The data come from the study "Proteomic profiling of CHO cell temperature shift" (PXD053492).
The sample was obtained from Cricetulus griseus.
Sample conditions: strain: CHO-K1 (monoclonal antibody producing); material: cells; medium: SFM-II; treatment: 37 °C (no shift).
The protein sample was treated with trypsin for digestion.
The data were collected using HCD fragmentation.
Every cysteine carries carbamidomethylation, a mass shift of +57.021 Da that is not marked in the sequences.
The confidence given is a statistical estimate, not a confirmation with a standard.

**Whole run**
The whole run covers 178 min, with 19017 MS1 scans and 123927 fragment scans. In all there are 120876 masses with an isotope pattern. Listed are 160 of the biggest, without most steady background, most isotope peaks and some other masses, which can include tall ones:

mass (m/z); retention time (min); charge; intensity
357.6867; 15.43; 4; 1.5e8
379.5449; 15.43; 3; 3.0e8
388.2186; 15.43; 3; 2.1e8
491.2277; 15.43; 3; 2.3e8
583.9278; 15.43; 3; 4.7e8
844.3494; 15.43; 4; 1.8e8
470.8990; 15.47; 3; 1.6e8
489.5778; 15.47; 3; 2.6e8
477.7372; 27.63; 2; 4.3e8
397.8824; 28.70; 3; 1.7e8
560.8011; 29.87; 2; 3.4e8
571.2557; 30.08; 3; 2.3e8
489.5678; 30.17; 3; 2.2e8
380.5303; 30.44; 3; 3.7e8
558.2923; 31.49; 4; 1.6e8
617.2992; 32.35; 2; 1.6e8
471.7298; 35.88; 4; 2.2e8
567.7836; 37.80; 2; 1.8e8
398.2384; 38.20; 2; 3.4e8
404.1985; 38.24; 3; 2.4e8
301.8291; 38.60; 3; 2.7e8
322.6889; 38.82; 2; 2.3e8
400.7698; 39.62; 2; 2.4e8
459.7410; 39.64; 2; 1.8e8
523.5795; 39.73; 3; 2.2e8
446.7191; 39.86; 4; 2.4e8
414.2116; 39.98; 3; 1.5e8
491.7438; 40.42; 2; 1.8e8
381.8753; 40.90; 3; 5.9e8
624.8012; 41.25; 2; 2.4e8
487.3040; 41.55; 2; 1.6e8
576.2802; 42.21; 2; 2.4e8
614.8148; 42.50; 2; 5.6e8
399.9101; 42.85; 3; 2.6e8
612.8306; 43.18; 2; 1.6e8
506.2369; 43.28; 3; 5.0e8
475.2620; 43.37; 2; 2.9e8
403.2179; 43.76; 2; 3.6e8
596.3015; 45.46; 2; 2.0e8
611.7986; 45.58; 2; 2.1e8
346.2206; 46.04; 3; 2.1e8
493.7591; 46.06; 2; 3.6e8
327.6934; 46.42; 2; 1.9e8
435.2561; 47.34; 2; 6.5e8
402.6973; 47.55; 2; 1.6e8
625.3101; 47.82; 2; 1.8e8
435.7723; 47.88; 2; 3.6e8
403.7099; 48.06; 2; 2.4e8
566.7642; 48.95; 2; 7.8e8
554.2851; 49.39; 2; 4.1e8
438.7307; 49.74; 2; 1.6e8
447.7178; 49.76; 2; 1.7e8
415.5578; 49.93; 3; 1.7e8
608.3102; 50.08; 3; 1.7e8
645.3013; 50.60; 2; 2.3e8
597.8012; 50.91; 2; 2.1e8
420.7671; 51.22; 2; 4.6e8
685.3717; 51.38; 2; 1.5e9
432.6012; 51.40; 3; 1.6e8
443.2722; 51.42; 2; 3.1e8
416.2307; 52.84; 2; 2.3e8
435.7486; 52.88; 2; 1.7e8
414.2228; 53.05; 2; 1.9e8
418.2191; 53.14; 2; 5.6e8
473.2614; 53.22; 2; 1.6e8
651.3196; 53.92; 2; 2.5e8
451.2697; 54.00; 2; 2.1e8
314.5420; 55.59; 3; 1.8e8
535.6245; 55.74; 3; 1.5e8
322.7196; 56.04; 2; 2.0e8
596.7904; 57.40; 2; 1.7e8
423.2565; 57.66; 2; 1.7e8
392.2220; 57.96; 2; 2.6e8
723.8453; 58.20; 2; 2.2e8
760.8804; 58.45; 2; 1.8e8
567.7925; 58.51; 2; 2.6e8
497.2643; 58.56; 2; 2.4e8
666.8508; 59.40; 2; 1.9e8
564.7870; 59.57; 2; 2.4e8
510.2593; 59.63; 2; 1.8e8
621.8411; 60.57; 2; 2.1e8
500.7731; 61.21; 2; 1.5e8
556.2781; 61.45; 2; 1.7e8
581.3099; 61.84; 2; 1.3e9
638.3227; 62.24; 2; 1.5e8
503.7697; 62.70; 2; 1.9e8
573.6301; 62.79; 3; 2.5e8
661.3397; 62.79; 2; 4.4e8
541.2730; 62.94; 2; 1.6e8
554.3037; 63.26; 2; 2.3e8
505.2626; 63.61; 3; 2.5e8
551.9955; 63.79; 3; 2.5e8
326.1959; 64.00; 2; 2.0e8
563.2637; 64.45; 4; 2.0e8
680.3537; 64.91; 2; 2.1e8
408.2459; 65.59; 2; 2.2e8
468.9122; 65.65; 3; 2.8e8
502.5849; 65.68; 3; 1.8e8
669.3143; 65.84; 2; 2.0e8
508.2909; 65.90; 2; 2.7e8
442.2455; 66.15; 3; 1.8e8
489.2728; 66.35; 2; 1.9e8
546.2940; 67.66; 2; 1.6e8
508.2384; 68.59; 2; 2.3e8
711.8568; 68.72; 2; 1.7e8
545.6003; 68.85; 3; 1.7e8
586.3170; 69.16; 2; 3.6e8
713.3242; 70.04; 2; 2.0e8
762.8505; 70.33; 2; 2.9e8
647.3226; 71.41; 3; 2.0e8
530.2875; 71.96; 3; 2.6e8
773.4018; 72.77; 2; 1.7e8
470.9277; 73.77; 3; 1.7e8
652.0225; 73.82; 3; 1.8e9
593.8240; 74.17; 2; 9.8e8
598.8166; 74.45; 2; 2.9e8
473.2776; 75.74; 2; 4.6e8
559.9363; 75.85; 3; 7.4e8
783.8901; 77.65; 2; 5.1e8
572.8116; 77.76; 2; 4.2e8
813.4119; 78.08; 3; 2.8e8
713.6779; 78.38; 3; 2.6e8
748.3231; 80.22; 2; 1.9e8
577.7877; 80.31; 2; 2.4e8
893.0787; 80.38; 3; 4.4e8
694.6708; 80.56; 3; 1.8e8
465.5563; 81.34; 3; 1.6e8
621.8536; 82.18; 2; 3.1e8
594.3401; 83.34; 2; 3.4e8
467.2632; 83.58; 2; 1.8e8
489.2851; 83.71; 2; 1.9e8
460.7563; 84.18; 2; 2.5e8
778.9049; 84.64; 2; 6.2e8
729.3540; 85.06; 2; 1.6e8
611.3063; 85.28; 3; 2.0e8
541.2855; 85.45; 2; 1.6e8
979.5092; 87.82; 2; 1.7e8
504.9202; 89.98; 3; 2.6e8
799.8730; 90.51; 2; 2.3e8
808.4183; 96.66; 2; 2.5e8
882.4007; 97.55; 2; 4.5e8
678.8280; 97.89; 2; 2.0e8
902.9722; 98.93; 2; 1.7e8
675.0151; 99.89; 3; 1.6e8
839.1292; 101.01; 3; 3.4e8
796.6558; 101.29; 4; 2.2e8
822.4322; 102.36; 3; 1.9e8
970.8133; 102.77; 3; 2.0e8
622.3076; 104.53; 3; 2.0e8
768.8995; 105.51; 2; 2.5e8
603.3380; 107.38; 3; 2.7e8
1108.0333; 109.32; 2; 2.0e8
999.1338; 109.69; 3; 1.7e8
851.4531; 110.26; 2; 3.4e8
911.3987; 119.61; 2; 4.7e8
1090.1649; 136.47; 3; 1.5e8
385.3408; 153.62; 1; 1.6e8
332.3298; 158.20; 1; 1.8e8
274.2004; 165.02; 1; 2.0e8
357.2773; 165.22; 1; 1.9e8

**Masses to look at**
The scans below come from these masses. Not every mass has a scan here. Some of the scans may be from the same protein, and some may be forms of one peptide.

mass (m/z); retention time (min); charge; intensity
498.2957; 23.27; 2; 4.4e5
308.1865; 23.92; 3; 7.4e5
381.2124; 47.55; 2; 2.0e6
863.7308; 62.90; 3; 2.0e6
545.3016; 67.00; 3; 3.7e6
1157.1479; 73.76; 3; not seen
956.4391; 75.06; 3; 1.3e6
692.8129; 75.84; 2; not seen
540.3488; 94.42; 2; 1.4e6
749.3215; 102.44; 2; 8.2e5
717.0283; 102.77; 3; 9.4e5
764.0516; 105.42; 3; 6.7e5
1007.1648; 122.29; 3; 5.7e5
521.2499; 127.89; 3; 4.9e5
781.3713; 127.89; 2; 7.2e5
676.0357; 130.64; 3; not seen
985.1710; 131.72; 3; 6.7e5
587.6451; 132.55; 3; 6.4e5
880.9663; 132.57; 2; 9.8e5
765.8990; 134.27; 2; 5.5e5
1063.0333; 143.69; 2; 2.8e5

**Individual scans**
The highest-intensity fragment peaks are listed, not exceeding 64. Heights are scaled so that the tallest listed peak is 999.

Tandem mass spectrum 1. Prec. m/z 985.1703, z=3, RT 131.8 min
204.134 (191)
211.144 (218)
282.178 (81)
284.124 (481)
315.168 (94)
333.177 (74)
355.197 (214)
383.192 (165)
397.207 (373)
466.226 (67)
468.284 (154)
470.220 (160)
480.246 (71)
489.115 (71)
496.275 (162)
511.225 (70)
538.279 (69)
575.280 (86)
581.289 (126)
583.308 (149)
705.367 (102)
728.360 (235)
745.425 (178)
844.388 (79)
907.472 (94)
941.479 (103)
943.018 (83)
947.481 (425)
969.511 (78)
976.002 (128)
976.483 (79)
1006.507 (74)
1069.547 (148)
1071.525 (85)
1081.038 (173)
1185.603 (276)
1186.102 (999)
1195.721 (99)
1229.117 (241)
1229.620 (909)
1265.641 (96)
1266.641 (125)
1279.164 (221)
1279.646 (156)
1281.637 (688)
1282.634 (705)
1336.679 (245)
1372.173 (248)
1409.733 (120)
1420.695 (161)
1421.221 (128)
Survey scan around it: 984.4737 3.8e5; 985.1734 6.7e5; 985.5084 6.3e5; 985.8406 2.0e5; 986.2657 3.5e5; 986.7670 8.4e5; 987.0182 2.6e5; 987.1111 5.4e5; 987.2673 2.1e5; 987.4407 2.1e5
Peak assignments: 204.134 -> y2 +GK, 333.177 -> y3 +E, 480.246 -> y4 +F, 581.289 -> y5 +T, 728.360 -> y6 +F, 1069.547 -> y9 +LLD, 1281.637 -> y11 +PD, 1409.733 -> y12 +K, 705.367 -> y12^2, 1081.038 -> y18^2, 1186.102 -> y20^2 +PI, 1229.620 -> y21^2 +S, 1279.164 -> y22^2 +V, 1336.679 -> y23^2 +D, 1372.173 -> y24^2 +A, 1420.695 -> y25^2 +P, 211.144 -> b2 +LP, 282.178 -> b3 +A, 397.207 -> b4 +D, 496.275 -> b5 +V, 583.308 -> b6 +S, 1071.525 -> b10, 315.168 -> y3-H2O, 470.220 -> y8-NH3^2, 1229.117 -> b22-NH3^2, 468.284 -> a5, 284.124 -> int. PAD, 383.192 -> int. PADV, 1282.634 -> y11+i
Peptide matches:
#1 LPADVSPIN[+0.9840]YSLCLKPDLLDFTFEGK (0.85)
#2 LPADVSPINYSLCLKPDLLDFTFEGK via the M+1 peak (0.05)
Either deamidation, or the instrument picked a heavier isotope.
Protein: Aminopeptidase (Npepps, A0A8C2LKI6)

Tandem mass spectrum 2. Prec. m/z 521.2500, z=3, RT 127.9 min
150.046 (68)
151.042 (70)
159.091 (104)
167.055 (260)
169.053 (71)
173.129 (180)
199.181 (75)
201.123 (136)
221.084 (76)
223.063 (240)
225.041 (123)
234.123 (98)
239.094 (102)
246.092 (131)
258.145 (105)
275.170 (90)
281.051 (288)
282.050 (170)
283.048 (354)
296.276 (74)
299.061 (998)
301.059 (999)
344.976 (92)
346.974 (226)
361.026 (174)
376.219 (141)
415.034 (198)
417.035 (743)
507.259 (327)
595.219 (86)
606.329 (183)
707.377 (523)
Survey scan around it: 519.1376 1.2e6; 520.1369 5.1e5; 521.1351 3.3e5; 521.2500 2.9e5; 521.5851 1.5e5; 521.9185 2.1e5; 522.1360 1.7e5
Peak assignments: 275.170 -> y2 +QK, 376.219 -> y3 +T, 507.259 -> y4 +M, 606.329 -> y5 +V, 707.377 -> y6 +T, 246.092 -> b2 +MN, 595.219 -> b5 +FSD, 258.145 -> y2-NH3
Peptide matches:
#1 MNFSDFLTVMTQK (0.99)
Protein: Centrin-2 isoform X1 (Cetn2, A0A9J7K2B6)

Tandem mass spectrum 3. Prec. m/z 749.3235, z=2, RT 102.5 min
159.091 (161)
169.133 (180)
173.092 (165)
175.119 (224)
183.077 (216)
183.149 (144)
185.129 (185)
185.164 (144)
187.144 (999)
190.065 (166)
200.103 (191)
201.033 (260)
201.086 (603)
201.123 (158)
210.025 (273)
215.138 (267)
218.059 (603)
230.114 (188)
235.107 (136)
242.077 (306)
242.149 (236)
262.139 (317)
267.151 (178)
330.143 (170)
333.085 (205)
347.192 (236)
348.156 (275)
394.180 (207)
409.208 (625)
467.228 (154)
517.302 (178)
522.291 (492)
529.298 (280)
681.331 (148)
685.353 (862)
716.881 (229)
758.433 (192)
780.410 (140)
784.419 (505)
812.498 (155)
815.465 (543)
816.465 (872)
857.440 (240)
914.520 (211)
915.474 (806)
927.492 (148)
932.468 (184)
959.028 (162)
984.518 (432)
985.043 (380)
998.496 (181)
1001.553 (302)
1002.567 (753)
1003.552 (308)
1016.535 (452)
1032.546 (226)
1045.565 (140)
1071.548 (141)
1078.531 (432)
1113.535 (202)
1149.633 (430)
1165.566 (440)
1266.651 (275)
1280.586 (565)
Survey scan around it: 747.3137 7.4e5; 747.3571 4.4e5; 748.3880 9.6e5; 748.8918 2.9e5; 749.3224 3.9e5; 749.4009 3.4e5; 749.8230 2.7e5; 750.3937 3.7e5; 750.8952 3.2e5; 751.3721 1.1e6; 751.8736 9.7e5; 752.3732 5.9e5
Peak assignments: 262.139 -> y2 +DK, 409.208 -> y3 +F, 522.291 -> y4 +L, 685.353 -> y5 +Y, 784.419 -> y6 +V, 915.474 -> y7 +M, 1078.531 -> y8 +Y, 1165.566 -> y9 +S, 1280.586 -> y10 +D, 218.059 -> b2 +GC, 333.085 -> b3 +D, 190.065 -> a2, 394.180 -> int. YMV
Peptide matches:
#1 GCDSYMVYLFDK (0.99)
Protein: Inhibitor of nuclear factor kappa-B kinase subunit alpha (H671_3g8863, A0A061IBQ6)

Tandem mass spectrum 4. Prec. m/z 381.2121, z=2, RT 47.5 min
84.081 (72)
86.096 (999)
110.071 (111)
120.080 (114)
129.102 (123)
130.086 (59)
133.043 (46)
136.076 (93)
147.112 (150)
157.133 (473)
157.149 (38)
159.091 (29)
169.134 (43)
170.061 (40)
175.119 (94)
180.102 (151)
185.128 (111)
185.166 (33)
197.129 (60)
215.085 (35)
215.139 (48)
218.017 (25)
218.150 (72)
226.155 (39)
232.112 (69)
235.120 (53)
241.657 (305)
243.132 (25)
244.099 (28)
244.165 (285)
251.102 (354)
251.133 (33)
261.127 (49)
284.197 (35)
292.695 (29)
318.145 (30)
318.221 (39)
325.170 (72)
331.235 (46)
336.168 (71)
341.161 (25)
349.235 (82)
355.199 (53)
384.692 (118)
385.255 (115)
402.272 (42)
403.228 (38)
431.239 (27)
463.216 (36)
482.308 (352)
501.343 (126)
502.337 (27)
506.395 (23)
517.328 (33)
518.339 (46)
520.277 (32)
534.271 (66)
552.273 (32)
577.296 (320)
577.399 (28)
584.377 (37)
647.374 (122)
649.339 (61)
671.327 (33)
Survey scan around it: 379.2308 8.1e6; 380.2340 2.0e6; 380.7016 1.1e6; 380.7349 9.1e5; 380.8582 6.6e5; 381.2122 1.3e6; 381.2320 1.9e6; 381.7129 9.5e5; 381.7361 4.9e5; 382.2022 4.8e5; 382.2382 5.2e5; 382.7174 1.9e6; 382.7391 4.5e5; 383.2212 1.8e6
Peak assignments: 147.112 -> y1 +K, 244.165 -> y2 +P, 520.277 -> y4 +FE, 577.296 -> y5 +G, 185.128 -> b2 +AL, 129.102 -> y1-H2O, 130.086 -> y1-NH3, 226.155 -> y2-H2O, 355.199 -> y3-H2O, 157.133 -> a2, 84.081 -> K-NH3 immonium, 86.096 -> L/I immonium, 120.080 -> F immonium
Peptide matches:
#1 ALGFEPK (0.25)
Protein: Centrin-2 isoform X1 (Cetn2, A0A9J7K2B6), if the peptide is right

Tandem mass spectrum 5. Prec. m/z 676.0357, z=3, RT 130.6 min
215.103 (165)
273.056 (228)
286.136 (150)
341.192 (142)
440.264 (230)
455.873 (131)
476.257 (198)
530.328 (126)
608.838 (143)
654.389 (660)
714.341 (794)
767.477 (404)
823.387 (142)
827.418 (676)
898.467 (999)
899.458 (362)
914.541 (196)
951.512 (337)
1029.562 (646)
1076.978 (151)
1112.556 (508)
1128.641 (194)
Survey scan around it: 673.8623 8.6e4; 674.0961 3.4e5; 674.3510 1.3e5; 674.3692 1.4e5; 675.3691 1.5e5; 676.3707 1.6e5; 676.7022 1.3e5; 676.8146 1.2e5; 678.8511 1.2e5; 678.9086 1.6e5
Peak assignments: 341.192 -> y3 +GHK, 440.264 -> y4 +V, 654.389 -> y6 +TI, 767.477 -> y7 +L, 914.541 -> y8 +F, 1029.562 -> y9 +D, 1128.641 -> y10 +V, 714.341 -> b6, 827.418 -> b7 +L, 898.467 -> b8 +A, 1112.556 -> b10 +VD, 215.103 -> int. VD
Peptide matches:
#1 RVDVEDLAVDFLTIVGHK (0.99)
Protein: Selenocysteine lyase (Scly, A0A9J7FBW9)

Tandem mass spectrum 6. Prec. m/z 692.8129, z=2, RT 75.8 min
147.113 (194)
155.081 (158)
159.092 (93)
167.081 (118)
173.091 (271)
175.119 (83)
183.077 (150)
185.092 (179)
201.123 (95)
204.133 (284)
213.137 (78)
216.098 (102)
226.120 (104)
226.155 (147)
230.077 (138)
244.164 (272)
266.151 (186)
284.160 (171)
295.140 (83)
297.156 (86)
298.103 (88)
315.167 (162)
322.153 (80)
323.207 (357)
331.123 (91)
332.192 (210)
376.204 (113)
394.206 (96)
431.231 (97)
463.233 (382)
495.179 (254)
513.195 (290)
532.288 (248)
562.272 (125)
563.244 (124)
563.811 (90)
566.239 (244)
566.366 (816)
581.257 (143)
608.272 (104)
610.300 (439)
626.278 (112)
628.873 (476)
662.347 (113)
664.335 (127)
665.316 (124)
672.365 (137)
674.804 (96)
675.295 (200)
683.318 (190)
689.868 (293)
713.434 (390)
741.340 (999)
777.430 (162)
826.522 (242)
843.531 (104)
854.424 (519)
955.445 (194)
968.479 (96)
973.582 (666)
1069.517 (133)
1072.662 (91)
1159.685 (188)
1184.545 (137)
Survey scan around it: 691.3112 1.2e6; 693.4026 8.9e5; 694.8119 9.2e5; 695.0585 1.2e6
Peak assignments: 147.113 -> y1 +K, 204.133 -> y2 +G, 332.192 -> y3 +Q, 463.233 -> y4 +M, 610.300 -> y5 +F, 741.340 -> y6 +M, 854.424 -> y7 +I, 1069.517 -> y9 +NT, 1184.545 -> y10 +D, 315.167 -> y3-NH3, 183.077 -> b2-H2O, 298.103 -> b3-H2O, 513.195 -> b5-H2O, 626.278 -> b6-H2O, 173.091 -> a2, 331.123 -> int. DNT
Peptide matches:
#1 EADNTIMFMQGK (0.99)
Protein: Inhibitor of nuclear factor kappa-B kinase subunit alpha (H671_3g8863, A0A061IBQ6)

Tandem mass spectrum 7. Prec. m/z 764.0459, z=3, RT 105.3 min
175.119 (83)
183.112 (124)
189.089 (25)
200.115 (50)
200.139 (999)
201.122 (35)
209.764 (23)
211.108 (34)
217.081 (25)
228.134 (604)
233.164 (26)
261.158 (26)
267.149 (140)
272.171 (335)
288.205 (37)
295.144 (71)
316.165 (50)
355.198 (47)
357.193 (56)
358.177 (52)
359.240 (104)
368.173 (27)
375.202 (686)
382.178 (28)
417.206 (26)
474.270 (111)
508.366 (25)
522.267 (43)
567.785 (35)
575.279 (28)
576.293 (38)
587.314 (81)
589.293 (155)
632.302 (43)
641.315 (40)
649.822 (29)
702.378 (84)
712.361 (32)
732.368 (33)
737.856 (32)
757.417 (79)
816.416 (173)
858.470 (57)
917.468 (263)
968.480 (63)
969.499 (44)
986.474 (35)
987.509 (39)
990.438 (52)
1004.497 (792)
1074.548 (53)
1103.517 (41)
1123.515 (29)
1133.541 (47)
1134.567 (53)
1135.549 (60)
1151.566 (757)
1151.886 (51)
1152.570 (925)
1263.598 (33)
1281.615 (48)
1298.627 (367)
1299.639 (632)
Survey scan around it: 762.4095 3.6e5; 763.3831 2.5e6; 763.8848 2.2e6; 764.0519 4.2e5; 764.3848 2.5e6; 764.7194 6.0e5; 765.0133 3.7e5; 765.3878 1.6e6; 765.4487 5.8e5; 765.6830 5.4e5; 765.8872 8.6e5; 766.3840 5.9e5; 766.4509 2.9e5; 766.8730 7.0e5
Peak assignments: 175.119 -> y1 +R, 272.171 -> y2 +P, 587.314 -> y5 +SLD, 757.417 -> y7 +GI, 858.470 -> y8 +T, 987.509 -> y9 +E, 1074.548 -> y10 +S, 990.438 -> b10, 1103.517 -> b11 +L, 969.499 -> y9-H2O
Peptide matches:
#1 ETGISTGSQELLSETGISLDPR (0.90)
Protein: Inhibitor of nuclear factor kappa-B kinase subunit alpha (H671_3g8863, A0A061IBQ6)

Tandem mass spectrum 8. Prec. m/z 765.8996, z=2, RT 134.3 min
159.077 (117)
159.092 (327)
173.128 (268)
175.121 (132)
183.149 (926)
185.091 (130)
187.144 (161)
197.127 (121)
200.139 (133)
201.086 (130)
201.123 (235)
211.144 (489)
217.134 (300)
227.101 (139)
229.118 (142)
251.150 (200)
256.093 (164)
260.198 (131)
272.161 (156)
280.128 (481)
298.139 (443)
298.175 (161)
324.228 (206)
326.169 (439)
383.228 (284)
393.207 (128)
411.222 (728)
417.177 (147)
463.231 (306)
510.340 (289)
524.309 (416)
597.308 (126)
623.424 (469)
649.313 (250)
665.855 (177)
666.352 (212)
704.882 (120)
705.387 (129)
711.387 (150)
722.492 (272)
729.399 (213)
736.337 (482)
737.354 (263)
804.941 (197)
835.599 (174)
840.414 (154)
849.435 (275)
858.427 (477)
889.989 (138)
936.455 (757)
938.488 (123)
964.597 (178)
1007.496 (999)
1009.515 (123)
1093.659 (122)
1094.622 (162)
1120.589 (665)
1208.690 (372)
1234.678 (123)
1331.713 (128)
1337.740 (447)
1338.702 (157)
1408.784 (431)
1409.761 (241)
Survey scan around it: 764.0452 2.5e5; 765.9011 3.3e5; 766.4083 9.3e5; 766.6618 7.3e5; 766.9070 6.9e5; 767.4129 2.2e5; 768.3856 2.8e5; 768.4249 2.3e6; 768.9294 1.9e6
Peak assignments: 463.231 -> y4, 649.313 -> y5 +W, 736.337 -> y6 +S, 849.435 -> y7 +L, 936.455 -> y8 +S, 1007.496 -> y9 +A, 1120.589 -> y10 +I, 665.855 -> y12^2 +PI, 201.086 -> b2 +[+42.0106]-AS, 298.139 -> b3 +P, 411.222 -> b4 +I, 524.309 -> b5 +I, 280.128 -> b3-H2O, 393.207 -> b4-H2O, 383.228 -> a4, 272.161 -> int. IAS, 298.175 -> int. SPI, 324.228 -> int. PII, 159.092 -> W immonium, 666.352 -> y12^2+i
Peptide matches:
#1 [+42.0106]-ASPIIASLSWGQMK (0.99)
Protein: Mth938 domain-containing protein (Aamdc, A0A3L7HXE7)

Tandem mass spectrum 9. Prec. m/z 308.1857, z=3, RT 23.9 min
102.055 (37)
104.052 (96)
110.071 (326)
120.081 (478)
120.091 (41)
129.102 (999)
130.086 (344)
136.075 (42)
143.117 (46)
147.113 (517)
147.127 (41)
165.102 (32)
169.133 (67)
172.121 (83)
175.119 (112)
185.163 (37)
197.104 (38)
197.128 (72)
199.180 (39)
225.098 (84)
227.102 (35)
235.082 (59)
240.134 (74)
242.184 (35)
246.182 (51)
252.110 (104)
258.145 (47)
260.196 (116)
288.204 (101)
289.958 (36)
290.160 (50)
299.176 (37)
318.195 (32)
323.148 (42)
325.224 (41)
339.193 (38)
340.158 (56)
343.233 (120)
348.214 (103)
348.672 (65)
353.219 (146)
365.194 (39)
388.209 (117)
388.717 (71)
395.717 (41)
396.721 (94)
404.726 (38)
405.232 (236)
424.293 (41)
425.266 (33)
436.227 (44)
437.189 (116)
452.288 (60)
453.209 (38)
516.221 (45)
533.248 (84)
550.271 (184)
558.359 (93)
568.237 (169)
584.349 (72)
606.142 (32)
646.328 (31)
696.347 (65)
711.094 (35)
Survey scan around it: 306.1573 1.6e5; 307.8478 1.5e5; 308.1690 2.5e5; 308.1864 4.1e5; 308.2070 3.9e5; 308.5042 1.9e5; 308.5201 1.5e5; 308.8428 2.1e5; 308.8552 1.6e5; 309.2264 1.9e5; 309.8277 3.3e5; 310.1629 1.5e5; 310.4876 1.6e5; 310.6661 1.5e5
Peak assignments: 147.113 -> y1 +K, 260.196 -> y2 +I, 558.359 -> y5 +ANI, 348.214 -> y6^2 +H, 405.232 -> y7^2 +N, 365.194 -> b3 +LNH, 436.227 -> b4 +A, 550.271 -> b5 +N, 388.717 -> b7^2 +II, 129.102 -> y1-H2O, 130.086 -> y1-NH3, 242.184 -> y2-H2O, 396.721 -> y7-NH3^2, 533.248 -> b5-NH3, 646.328 -> b6-NH3, 323.148 -> int. NHA, 437.189 -> int. NHAN, 110.071 -> H immonium
Peptide matches:
#1 LNHANIIK (0.99)
Protein: Inhibitor of nuclear factor kappa-B kinase subunit alpha (H671_3g8863, A0A061IBQ6)

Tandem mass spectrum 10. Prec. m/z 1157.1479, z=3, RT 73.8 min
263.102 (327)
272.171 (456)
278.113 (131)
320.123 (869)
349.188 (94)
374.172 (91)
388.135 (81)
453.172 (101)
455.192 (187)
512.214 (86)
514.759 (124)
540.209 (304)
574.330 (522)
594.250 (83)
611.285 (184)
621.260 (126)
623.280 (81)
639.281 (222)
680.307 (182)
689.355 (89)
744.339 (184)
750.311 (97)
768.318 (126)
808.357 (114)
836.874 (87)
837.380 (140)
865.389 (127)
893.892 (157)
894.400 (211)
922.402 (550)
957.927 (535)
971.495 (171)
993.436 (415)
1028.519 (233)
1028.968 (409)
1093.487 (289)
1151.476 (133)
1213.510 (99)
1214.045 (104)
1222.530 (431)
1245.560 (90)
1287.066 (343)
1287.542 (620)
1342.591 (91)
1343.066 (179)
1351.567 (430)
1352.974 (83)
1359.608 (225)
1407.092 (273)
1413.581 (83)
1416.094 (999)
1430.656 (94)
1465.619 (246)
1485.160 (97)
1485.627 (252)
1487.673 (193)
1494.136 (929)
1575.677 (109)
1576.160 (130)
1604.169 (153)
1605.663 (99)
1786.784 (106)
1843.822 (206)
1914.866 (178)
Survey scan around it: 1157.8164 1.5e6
Peak assignments: 272.171 -> y2 +PR, 574.330 -> y5 +SSK, 689.355 -> y6 +D, 971.495 -> y10, 1028.519 -> y11 +G, 514.759 -> y11^2, 1245.560 -> y13 +GC, 623.280 -> y13^2, 1359.608 -> y15 +GG, 680.307 -> y15^2, 1430.656 -> y16 +A, 1487.673 -> y17 +G, 744.339 -> y17^2, 808.357 -> y19^2 +GA, 836.874 -> y20^2 +G, 865.389 -> y21^2 +G, 1786.784 -> y22 +G, 893.892 -> y22^2, 1843.822 -> y23 +G, 922.402 -> y23^2, 1914.866 -> y24 +A, 957.927 -> y24^2, 993.436 -> y25^2 +A, 1028.968 -> y26^2 +A, 1093.487 -> y27^2 +E, 1222.530 -> y29^2 +EE, 1287.066 -> y30^2 +E, 1351.567 -> y31^2 +E, 1416.094 -> y32^2 +E, 1465.619 -> y33^2 +V, 1494.136 -> y34^2 +G, 1575.677 -> y35^2 +Y, 1604.169 -> y36^2 +G, 263.102 -> b2 +DF, 320.123 -> b3 +G, 540.209 -> b5 +YG, 639.281 -> b6 +V, 768.318 -> b7 +E, 1342.591 -> y15-NH3, 1213.510 -> y29-H2O^2, 1343.066 -> y31-NH3^2, 1407.092 -> y32-H2O^2, 1485.627 -> y34-NH3^2, 621.260 -> b6-H2O, 750.311 -> b7-H2O, 512.214 -> a5, 611.285 -> a6, 1151.476 -> p-NH3^3, 278.113 -> int. GYG, 388.135 -> int. EEE, 837.380 -> y20^2+i, 894.400 -> y22^2+i
Peptide matches:
#1 DFGYGVEEEEEEAAAGGGGGAGAGGGCGPGGADSSKPR (0.99)
Protein: Ras-related GTP-binding protein (Rragc, A0A3L7I8K9)

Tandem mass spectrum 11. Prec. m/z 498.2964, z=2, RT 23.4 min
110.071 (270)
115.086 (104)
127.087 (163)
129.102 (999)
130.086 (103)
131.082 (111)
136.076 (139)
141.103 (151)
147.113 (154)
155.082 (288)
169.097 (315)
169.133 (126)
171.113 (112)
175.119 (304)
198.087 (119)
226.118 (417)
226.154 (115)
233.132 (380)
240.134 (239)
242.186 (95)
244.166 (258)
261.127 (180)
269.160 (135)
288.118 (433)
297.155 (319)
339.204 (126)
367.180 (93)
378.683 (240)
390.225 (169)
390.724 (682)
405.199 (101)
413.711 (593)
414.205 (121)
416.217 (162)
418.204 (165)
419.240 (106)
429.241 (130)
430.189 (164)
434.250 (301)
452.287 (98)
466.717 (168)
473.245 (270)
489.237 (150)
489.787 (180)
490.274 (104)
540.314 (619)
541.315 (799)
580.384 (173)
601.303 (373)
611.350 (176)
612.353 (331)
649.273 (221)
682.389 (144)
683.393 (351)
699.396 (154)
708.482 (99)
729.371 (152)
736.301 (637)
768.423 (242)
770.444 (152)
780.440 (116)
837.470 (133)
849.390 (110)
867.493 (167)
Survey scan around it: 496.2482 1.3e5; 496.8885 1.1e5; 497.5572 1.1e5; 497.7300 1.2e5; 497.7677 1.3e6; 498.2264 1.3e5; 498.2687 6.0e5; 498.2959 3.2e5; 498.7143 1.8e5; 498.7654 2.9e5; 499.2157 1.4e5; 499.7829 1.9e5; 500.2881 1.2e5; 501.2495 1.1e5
Peak assignments: 288.118 -> y3 +PGD, 416.217 -> y4 +K, 699.396 -> y7 +AVL, 770.444 -> y8 +A, 867.493 -> y9 +P, 434.250 -> y9^2, 226.154 -> b2 +KP, 580.384 -> b6, 708.482 -> b7 +K, 611.350 -> y6-NH3, 682.389 -> y7-NH3, 489.787 -> p-NH3^2
Peptide matches:
#1 KPAAVLKPGD (0.65)
Protein: 5'-3' exoribonuclease (Xrn2, A0A9J7JRX3), if the peptide is right

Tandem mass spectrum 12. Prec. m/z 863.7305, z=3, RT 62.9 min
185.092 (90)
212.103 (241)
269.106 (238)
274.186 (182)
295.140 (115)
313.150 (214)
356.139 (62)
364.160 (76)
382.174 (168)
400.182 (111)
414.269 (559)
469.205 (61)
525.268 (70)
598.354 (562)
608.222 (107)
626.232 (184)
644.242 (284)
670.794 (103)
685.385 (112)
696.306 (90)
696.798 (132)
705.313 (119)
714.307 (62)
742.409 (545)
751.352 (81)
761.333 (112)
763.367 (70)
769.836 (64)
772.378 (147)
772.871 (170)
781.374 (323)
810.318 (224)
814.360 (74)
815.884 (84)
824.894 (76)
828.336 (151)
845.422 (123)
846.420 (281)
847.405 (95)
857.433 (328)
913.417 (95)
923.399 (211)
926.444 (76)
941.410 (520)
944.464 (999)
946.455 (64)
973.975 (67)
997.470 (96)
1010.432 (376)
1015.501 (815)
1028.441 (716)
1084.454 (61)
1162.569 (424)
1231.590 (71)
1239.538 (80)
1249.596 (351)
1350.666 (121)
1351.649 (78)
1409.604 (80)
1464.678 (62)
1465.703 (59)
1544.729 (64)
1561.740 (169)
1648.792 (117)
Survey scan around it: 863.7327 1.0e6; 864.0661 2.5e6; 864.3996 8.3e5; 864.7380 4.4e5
Peak assignments: 414.269 -> y4, 598.354 -> y6 +PS, 685.385 -> y7 +S, 742.409 -> y8 +G, 857.433 -> y9 +D, 944.464 -> y10 +S, 1015.501 -> y11 +A, 1162.569 -> y12 +F, 1249.596 -> y13 +S, 1464.678 -> y15 +NT, 1561.740 -> y16 +P, 781.374 -> y16^2, 1648.792 -> y17 +S, 824.894 -> y17^2, 269.106 -> b2 +MH, 356.139 -> b3 +S, 644.242 -> b6 +NSS, 828.336 -> b8 +PS, 941.410 -> b9 +I, 1028.441 -> b10 +S, 1239.538 -> b12 +PN, 670.794 -> b13^2 +T, 714.307 -> b14^2 +S, 926.444 -> y10-H2O, 1231.590 -> y13-H2O, 1544.729 -> y16-NH3, 772.378 -> y16-H2O^2, 815.884 -> y17-H2O^2, 626.232 -> b6-H2O, 810.318 -> b8-H2O, 923.399 -> b9-H2O, 1010.432 -> b10-H2O, 1409.604 -> b14-H2O, 705.313 -> b14-H2O^2, 814.360 -> b16-H2O^2, 913.417 -> a9, 185.092 -> int. SP, 212.103 -> int. PN, 295.140 -> int. PNT-H2O, 313.150 -> int. PNT, 400.182 -> int. SPNT
Peptide matches:
#1 MHSNSSPSISPNTSFASDGSPSPGIK (0.99)
Protein: 5'-3' exoribonuclease (Xrn2, A0A9J7JRX3)

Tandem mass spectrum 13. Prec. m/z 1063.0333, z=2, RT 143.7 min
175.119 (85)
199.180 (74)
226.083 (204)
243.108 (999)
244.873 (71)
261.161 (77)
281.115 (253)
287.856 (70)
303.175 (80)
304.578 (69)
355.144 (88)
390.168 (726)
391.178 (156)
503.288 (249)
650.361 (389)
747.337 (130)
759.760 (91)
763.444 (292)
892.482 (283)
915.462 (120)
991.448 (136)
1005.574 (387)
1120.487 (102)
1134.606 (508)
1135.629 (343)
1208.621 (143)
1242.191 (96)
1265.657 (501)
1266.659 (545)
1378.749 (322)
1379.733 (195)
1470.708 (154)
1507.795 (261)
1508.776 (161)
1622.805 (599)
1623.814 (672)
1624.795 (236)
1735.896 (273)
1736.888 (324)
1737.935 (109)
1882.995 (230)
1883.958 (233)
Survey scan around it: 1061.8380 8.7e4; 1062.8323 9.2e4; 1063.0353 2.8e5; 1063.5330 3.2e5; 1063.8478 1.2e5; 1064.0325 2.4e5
Peak assignments: 175.119 -> y1 +R, 303.175 -> y2 +Q, 503.288 -> y4 +LS, 650.361 -> y5 +F, 763.444 -> y6 +I, 892.482 -> y7 +E, 1005.574 -> y8 +L, 1134.606 -> y9 +E, 1265.657 -> y10 +M, 1378.749 -> y11 +L, 1507.795 -> y12 +E, 1882.995 -> y15 +FID, 243.108 -> b2 +NQ, 747.337 -> b6, 991.448 -> b8 +LM, 1120.487 -> b9 +E, 1622.805 -> b13, 1735.896 -> b14 +L, 226.083 -> b2-NH3, 261.161 -> int. FI, 1266.659 -> y10+i, 1623.814 -> b13+i, 1736.888 -> b14+i
Peptide matches:
#1 NQFIDELMELEIFLSQR (0.99)
Protein: CDK5 regulatory subunit associated protein 3 (Cdk5rap3, A0A8C2LKA0)

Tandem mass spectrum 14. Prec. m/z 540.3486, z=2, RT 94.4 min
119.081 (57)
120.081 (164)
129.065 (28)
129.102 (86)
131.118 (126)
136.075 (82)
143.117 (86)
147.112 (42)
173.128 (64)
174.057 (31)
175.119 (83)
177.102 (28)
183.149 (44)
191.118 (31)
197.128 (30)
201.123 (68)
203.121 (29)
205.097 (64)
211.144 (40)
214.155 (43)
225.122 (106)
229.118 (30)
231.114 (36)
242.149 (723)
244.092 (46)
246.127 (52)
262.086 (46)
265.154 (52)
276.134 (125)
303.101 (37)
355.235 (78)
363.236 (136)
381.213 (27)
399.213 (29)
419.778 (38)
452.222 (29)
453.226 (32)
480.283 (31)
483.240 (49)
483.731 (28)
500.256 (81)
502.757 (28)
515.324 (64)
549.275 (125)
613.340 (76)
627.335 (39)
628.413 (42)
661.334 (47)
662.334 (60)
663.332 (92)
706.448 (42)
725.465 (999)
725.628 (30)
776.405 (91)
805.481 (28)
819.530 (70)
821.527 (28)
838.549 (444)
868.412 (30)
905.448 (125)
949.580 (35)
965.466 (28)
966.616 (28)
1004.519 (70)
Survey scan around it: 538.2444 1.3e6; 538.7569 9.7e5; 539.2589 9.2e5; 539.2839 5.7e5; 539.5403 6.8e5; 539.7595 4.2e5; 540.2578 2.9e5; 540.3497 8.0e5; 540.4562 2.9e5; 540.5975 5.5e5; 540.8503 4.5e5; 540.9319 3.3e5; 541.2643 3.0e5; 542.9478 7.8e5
Peak assignments: 175.119 -> y1 +R, 515.324 -> y4 +VQL, 628.413 -> y5 +I, 725.465 -> y6 +P, 363.236 -> y6^2, 838.549 -> y7 +L, 419.778 -> y7^2, 966.616 -> y8 +Q, 242.149 -> b2 +IQ, 355.235 -> b3 +L, 821.527 -> y7-NH3, 949.580 -> y8-NH3, 225.122 -> b2-NH3, 214.155 -> a2, 183.149 -> int. LP-CO, 211.144 -> int. LP
Peptide matches:
#1 IQLPIVQLR (0.99)
Protein: Inhibitor of nuclear factor kappa-B kinase subunit alpha (H671_3g8863, A0A061IBQ6)
Likely co-fragmented peptide: AGLNEMVEYITHSR/3 at m/z 540.60, with 129.065 -> b2, 500.256 -> y4, 613.340 -> y5, 776.405 -> y6, 905.448 -> y7, 1004.519 -> y8

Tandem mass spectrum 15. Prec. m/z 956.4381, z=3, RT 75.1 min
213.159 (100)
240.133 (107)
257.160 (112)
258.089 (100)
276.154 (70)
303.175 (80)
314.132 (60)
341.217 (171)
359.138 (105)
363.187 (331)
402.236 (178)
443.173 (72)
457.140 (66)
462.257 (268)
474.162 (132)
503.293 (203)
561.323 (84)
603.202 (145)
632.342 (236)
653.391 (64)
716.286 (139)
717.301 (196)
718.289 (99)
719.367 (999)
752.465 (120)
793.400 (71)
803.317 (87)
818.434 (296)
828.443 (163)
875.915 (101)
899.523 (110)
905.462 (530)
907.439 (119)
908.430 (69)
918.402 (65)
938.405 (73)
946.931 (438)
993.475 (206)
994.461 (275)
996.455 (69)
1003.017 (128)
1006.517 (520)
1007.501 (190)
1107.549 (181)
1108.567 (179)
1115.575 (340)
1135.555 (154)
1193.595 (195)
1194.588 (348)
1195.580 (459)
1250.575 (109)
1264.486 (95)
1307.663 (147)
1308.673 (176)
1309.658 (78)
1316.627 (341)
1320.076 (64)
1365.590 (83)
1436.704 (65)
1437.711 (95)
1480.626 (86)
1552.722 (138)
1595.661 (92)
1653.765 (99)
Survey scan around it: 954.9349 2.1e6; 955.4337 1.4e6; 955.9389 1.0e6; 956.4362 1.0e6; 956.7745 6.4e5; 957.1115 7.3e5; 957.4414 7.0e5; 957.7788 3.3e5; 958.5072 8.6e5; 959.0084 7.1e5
Peak assignments: 303.175 -> y2 +QR, 503.293 -> y4 +SL, 632.342 -> y5 +E, 719.367 -> y6 +S, 818.434 -> y7 +V, 905.462 -> y8 +S, 1006.517 -> y9 +T, 1135.555 -> y10 +E, 1250.575 -> y11 +D, 1365.590 -> y12 +D, 1480.626 -> y13 +D, 1595.661 -> y14 +D, 213.159 -> b2 +VL, 341.217 -> b3 +Q, 653.391 -> b6 +KPS, 752.465 -> b7 +V, 899.523 -> b8 +F
Peptide matches:
#1 VLQKPSVFGNDSDDDDETSVSESLQR (0.99)
Protein: Nuclear speckle splicing regulatory protein 1 (Nsrp1, A0A9J7GC38)
Likely co-fragmented peptide: CPTDELSLSNCAVVSEK/2 at m/z 954.94, with 258.089 -> b2, 276.154 -> y2, 359.138 -> b3, 363.187 -> y3, 462.257 -> y4, 474.162 -> b4, 561.323 -> y5, 603.202 -> b5, 716.286 -> b6, 803.317 -> b7

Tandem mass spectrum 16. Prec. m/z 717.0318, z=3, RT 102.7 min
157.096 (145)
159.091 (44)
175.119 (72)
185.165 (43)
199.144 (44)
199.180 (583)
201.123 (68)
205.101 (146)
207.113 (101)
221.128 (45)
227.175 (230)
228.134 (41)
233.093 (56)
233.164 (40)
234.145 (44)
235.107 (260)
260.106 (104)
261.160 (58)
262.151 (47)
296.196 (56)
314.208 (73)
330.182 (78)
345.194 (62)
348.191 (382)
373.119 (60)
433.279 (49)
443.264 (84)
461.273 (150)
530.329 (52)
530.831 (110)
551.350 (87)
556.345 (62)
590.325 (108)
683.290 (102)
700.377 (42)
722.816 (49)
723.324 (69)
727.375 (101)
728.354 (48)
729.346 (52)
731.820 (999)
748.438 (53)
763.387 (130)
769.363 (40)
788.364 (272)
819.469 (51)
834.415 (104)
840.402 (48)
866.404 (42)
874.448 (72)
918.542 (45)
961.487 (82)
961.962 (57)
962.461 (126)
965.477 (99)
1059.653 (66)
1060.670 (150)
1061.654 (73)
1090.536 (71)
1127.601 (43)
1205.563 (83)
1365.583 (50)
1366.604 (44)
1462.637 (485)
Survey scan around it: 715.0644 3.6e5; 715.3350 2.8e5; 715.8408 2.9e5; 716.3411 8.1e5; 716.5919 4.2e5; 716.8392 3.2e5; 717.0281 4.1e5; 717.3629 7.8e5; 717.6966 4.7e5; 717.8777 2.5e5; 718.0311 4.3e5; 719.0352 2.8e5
Peak assignments: 175.119 -> y1 +R, 262.151 -> y2 +S, 590.325 -> y5 +SLQ, 727.375 -> y6 +H, 874.448 -> y7 +F, 961.487 -> y8 +S, 1090.536 -> y9 +E, 1205.563 -> y10 +D, 1365.583 -> y11 +C, 683.290 -> y11^2, 1462.637 -> y12 +P, 731.820 -> y12^2, 788.364 -> y13^2 +L, 961.962 -> y16^2 +SFL, 227.175 -> b2 +II, 314.208 -> b3 +S, 461.273 -> b4 +F, 722.816 -> y12-H2O^2, 296.196 -> b3-H2O, 443.264 -> b4-H2O, 556.345 -> b5-H2O, 199.180 -> a2, 433.279 -> a4, 201.123 -> int. IS, 207.113 -> int. SF-CO, 233.164 -> int. FL-CO, 235.107 -> int. SF, 261.160 -> int. FL, 330.182 -> int. ISF-H2O, 348.191 -> int. ISF, 373.119 -> int. PCD, 723.324 -> y12-H2O^2+i, 962.461 -> y16^2+i
Peptide matches:
#1 IISFLLPCDESFHSLQSR (0.90)
Protein: Inhibitor of nuclear factor kappa-B kinase subunit alpha (H671_3g8863, A0A061IBQ6)

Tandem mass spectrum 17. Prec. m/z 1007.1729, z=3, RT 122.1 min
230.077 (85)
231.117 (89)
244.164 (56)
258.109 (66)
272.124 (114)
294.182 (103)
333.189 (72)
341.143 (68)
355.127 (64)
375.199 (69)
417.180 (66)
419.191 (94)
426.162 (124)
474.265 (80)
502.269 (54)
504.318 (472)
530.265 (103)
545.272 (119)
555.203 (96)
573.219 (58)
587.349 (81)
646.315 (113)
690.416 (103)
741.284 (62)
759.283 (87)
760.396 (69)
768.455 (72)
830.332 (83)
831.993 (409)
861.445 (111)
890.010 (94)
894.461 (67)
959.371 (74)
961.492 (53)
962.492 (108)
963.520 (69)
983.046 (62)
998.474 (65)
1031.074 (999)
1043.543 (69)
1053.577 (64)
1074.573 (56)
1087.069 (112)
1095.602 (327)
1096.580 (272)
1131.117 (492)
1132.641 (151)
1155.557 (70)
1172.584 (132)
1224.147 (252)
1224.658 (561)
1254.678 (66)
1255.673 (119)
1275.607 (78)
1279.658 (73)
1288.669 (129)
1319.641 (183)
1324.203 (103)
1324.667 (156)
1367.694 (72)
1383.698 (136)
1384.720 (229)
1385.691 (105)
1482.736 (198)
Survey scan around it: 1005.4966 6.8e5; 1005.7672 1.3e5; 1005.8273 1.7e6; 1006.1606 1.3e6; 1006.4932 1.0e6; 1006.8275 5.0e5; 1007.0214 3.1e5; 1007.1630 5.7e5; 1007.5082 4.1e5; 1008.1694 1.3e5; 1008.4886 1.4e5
Peak assignments: 831.993 -> y17^2, 1031.074 -> y20^2 +PWD, 1095.602 -> y21^2 +E, 1131.117 -> y22^2 +A, 1224.147 -> y23^2 +W, 1288.669 -> y24^2 +E, 1324.203 -> y25^2 +A, 573.219 -> b6, 759.283 -> b7 +W, 830.332 -> b8 +A, 959.371 -> b9 +E, 1087.069 -> y21-NH3^2, 1279.658 -> y24-H2O^2, 355.127 -> b4-H2O, 426.162 -> b5-H2O, 555.203 -> b6-H2O, 741.284 -> b7-H2O, 258.109 -> int. GEA, 1224.658 -> y23^2+i
Peptide matches:
#1 EGGEAEWAEPWDGAVFRPPAPLGAVGVVR (0.90)
Protein: GDP-fucose protein O-fucosyltransferase (Fut11, G3GWP2)
Likely co-fragmented peptide: MVADLVENSYSISVPIFK/2 at m/z 1006.52, with 231.117 -> b2, 294.182 -> y2, 417.180 -> b4, 504.318 -> y4, 530.265 -> b5, 690.416 -> y6, 1254.678 -> y11

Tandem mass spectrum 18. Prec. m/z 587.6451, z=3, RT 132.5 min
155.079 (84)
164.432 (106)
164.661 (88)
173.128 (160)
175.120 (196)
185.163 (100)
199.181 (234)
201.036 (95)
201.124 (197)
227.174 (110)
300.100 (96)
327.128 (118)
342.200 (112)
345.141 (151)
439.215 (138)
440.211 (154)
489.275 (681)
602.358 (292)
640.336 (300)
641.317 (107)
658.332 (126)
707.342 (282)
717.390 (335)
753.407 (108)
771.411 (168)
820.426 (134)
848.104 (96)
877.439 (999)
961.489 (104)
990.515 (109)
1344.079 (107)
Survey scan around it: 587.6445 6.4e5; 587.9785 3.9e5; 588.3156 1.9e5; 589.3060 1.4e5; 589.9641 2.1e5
Peak assignments: 175.120 -> y1 +R, 489.275 -> y5, 602.358 -> y6 +I, 717.390 -> y7 +D, 439.215 -> y8^2 +C, 990.515 -> y9 +L, 345.141 -> b3 +ESQ, 658.332 -> b6 +ILS, 771.411 -> b7 +L, 327.128 -> b3-H2O, 440.211 -> b4-H2O, 640.336 -> b6-H2O, 641.317 -> b6-NH3, 753.407 -> b7-H2O, 173.128 -> int. LS-CO, 199.181 -> int. IL-CO, 201.124 -> int. LS, 227.174 -> int. IL
Peptide matches:
#1 ESQILSLLCDIGSGIR (0.99)
Protein: Inhibitor of nuclear factor kappa-B kinase subunit alpha (H671_3g8863, A0A061IBQ6)

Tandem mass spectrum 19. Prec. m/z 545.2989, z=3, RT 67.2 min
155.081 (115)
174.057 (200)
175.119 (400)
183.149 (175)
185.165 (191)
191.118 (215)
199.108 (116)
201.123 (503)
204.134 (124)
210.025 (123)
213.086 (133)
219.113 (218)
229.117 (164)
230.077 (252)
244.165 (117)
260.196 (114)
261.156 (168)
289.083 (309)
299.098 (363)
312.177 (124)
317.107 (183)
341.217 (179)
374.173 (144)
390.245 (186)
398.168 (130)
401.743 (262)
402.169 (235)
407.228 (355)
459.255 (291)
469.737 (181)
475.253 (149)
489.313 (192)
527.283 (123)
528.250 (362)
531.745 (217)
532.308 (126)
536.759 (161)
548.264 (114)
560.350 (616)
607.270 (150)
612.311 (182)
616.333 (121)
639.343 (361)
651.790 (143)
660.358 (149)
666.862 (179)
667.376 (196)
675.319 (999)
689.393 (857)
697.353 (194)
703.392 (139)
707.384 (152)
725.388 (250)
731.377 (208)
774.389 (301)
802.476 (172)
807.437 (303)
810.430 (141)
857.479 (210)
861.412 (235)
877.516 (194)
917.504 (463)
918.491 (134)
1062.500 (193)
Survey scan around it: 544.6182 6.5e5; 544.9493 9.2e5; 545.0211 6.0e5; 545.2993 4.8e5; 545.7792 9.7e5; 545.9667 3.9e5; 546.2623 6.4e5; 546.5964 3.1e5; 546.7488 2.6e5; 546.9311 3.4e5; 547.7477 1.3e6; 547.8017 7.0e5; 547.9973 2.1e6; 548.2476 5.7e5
Peak assignments: 204.134 -> y2 +GK, 261.156 -> y3 +G, 475.253 -> y5 +DV, 612.311 -> y6 +H, 725.388 -> y7 +L, 639.343 -> y12^2, 703.392 -> y13^2 +K, 229.117 -> b2 +DL, 697.353 -> b6, 810.430 -> b7 +I, 707.384 -> y7-H2O, 807.437 -> y8-NH3, 201.123 -> a2
Peptide matches:
#1 DLKPENIVLHDVGGK (0.99)
Protein: Inhibitor of nuclear factor kappa-B kinase subunit alpha (H671_3g8863, A0A061IBQ6)

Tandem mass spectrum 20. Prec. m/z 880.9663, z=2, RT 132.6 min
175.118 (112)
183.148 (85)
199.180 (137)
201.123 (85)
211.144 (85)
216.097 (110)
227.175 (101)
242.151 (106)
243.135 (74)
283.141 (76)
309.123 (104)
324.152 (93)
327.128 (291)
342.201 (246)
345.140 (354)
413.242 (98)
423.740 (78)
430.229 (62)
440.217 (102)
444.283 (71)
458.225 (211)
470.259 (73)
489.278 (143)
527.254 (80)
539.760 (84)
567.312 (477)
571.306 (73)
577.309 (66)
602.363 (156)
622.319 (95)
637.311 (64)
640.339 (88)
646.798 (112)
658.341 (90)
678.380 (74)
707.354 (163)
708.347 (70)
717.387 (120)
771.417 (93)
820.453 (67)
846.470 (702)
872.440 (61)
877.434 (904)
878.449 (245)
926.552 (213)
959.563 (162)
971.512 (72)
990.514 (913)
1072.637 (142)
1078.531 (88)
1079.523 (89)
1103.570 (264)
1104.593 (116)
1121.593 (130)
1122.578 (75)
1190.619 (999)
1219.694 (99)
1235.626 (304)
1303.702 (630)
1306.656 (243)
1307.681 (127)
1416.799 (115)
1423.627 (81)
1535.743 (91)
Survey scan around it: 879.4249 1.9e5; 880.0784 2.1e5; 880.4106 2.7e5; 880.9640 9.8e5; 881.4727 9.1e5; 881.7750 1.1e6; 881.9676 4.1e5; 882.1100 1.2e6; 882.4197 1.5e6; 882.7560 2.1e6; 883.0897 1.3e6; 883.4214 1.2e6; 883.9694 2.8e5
Same neutral mass as scan 18, in a different charge state and at about the same time. Recurring here: that scan's b3, b6, b7, y1, y5, y6, y7 and y9.
Peak assignments: 175.118 -> y1 +R, 489.278 -> y5, 602.363 -> y6 +I, 717.387 -> y7 +D, 990.514 -> y9 +LC, 1103.570 -> y10 +L, 1190.619 -> y11 +S, 1303.702 -> y12 +L, 1416.799 -> y13 +I, 345.140 -> b3 +ESQ, 458.225 -> b4 +I, 571.306 -> b5 +L, 658.341 -> b6 +S, 771.417 -> b7 +L, 327.128 -> b3-H2O, 440.217 -> b4-H2O, 640.339 -> b6-H2O, 430.229 -> a4, 872.440 -> p-NH3^2, 201.123 -> int. LS, 216.097 -> int. SQ, 242.151 -> int. QI
Peptide matches:
#1 ESQILSLLCDIGSGIR (0.99)
Protein: Inhibitor of nuclear factor kappa-B kinase subunit alpha (H671_3g8863, A0A061IBQ6)
Likely co-fragmented peptide: ILDIANMLGLSNTVMR/2 at m/z 880.97, with 227.175 -> b2, 342.201 -> b3, 707.354 -> y6, 1235.626 -> y11, 1306.656 -> y12

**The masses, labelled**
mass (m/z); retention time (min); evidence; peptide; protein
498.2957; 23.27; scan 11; KPAAVLKPGD (uncertain); Xrn2, if the peptide is right
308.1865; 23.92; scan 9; LNHANIIK; Inhibitor of nuclear factor kappa-B kinase subunit alpha (A0A061IBQ6)
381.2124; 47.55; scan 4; ALGFEPK (only a guess); Cetn2, if the peptide is right
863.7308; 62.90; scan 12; MHSNSSPSISPNTSFASDGSPSPGIK; Xrn2
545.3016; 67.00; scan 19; DLKPENIVLHDVGGK; Inhibitor of nuclear factor kappa-B kinase subunit alpha (A0A061IBQ6)
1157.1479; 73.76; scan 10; DFGYGVEEEEEEAAAGGGGGAGAGGGCGPGGADSSKPR; Rragc
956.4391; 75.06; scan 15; VLQKPSVFGNDSDDDDETSVSESLQR; Nsrp1
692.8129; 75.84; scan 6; EADNTIMFMQGK; Inhibitor of nuclear factor kappa-B kinase subunit alpha (A0A061IBQ6)
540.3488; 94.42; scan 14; IQLPIVQLR; Inhibitor of nuclear factor kappa-B kinase subunit alpha (A0A061IBQ6)
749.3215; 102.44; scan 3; GCDSYMVYLFDK; Inhibitor of nuclear factor kappa-B kinase subunit alpha (A0A061IBQ6)
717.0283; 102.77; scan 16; IISFLLPCDESFHSLQSR; Inhibitor of nuclear factor kappa-B kinase subunit alpha (A0A061IBQ6)
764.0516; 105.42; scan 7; ETGISTGSQELLSETGISLDPR; Inhibitor of nuclear factor kappa-B kinase subunit alpha (A0A061IBQ6)
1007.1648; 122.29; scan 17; EGGEAEWAEPWDGAVFRPPAPLGAVGVVR; Fut11
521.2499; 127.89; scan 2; MNFSDFLTVMTQK; Cetn2
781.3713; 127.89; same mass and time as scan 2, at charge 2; MNFSDFLTVMTQK; Cetn2
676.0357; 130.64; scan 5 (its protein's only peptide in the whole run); RVDVEDLAVDFLTIVGHK; Scly (rests on one peptide)
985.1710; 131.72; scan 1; LPADVSPIN[+0.9840]YSLCLKPDLLDFTFEGK; Npepps
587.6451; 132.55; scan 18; ESQILSLLCDIGSGIR; Inhibitor of nuclear factor kappa-B kinase subunit alpha (A0A061IBQ6)
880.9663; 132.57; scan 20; ESQILSLLCDIGSGIR; Inhibitor of nuclear factor kappa-B kinase subunit alpha (A0A061IBQ6)
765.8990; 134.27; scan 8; [+42.0106]-ASPIIASLSWGQMK; Aamdc
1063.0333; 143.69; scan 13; NQFIDELMELEIFLSQR; Cdk5rap3

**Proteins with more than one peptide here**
- Scans 3, 6, 7, 9, 14, 16, 18, 19 and 20: 8 peptides of Inhibitor of nuclear factor kappa-B kinase subunit alpha (H671_3g8863, A0A061IBQ6). These scans cover residues 77-84, 127-142, 153-167, 332-349, 353-374, 387-398, 425-433 and 643-654 of its 1009 residues.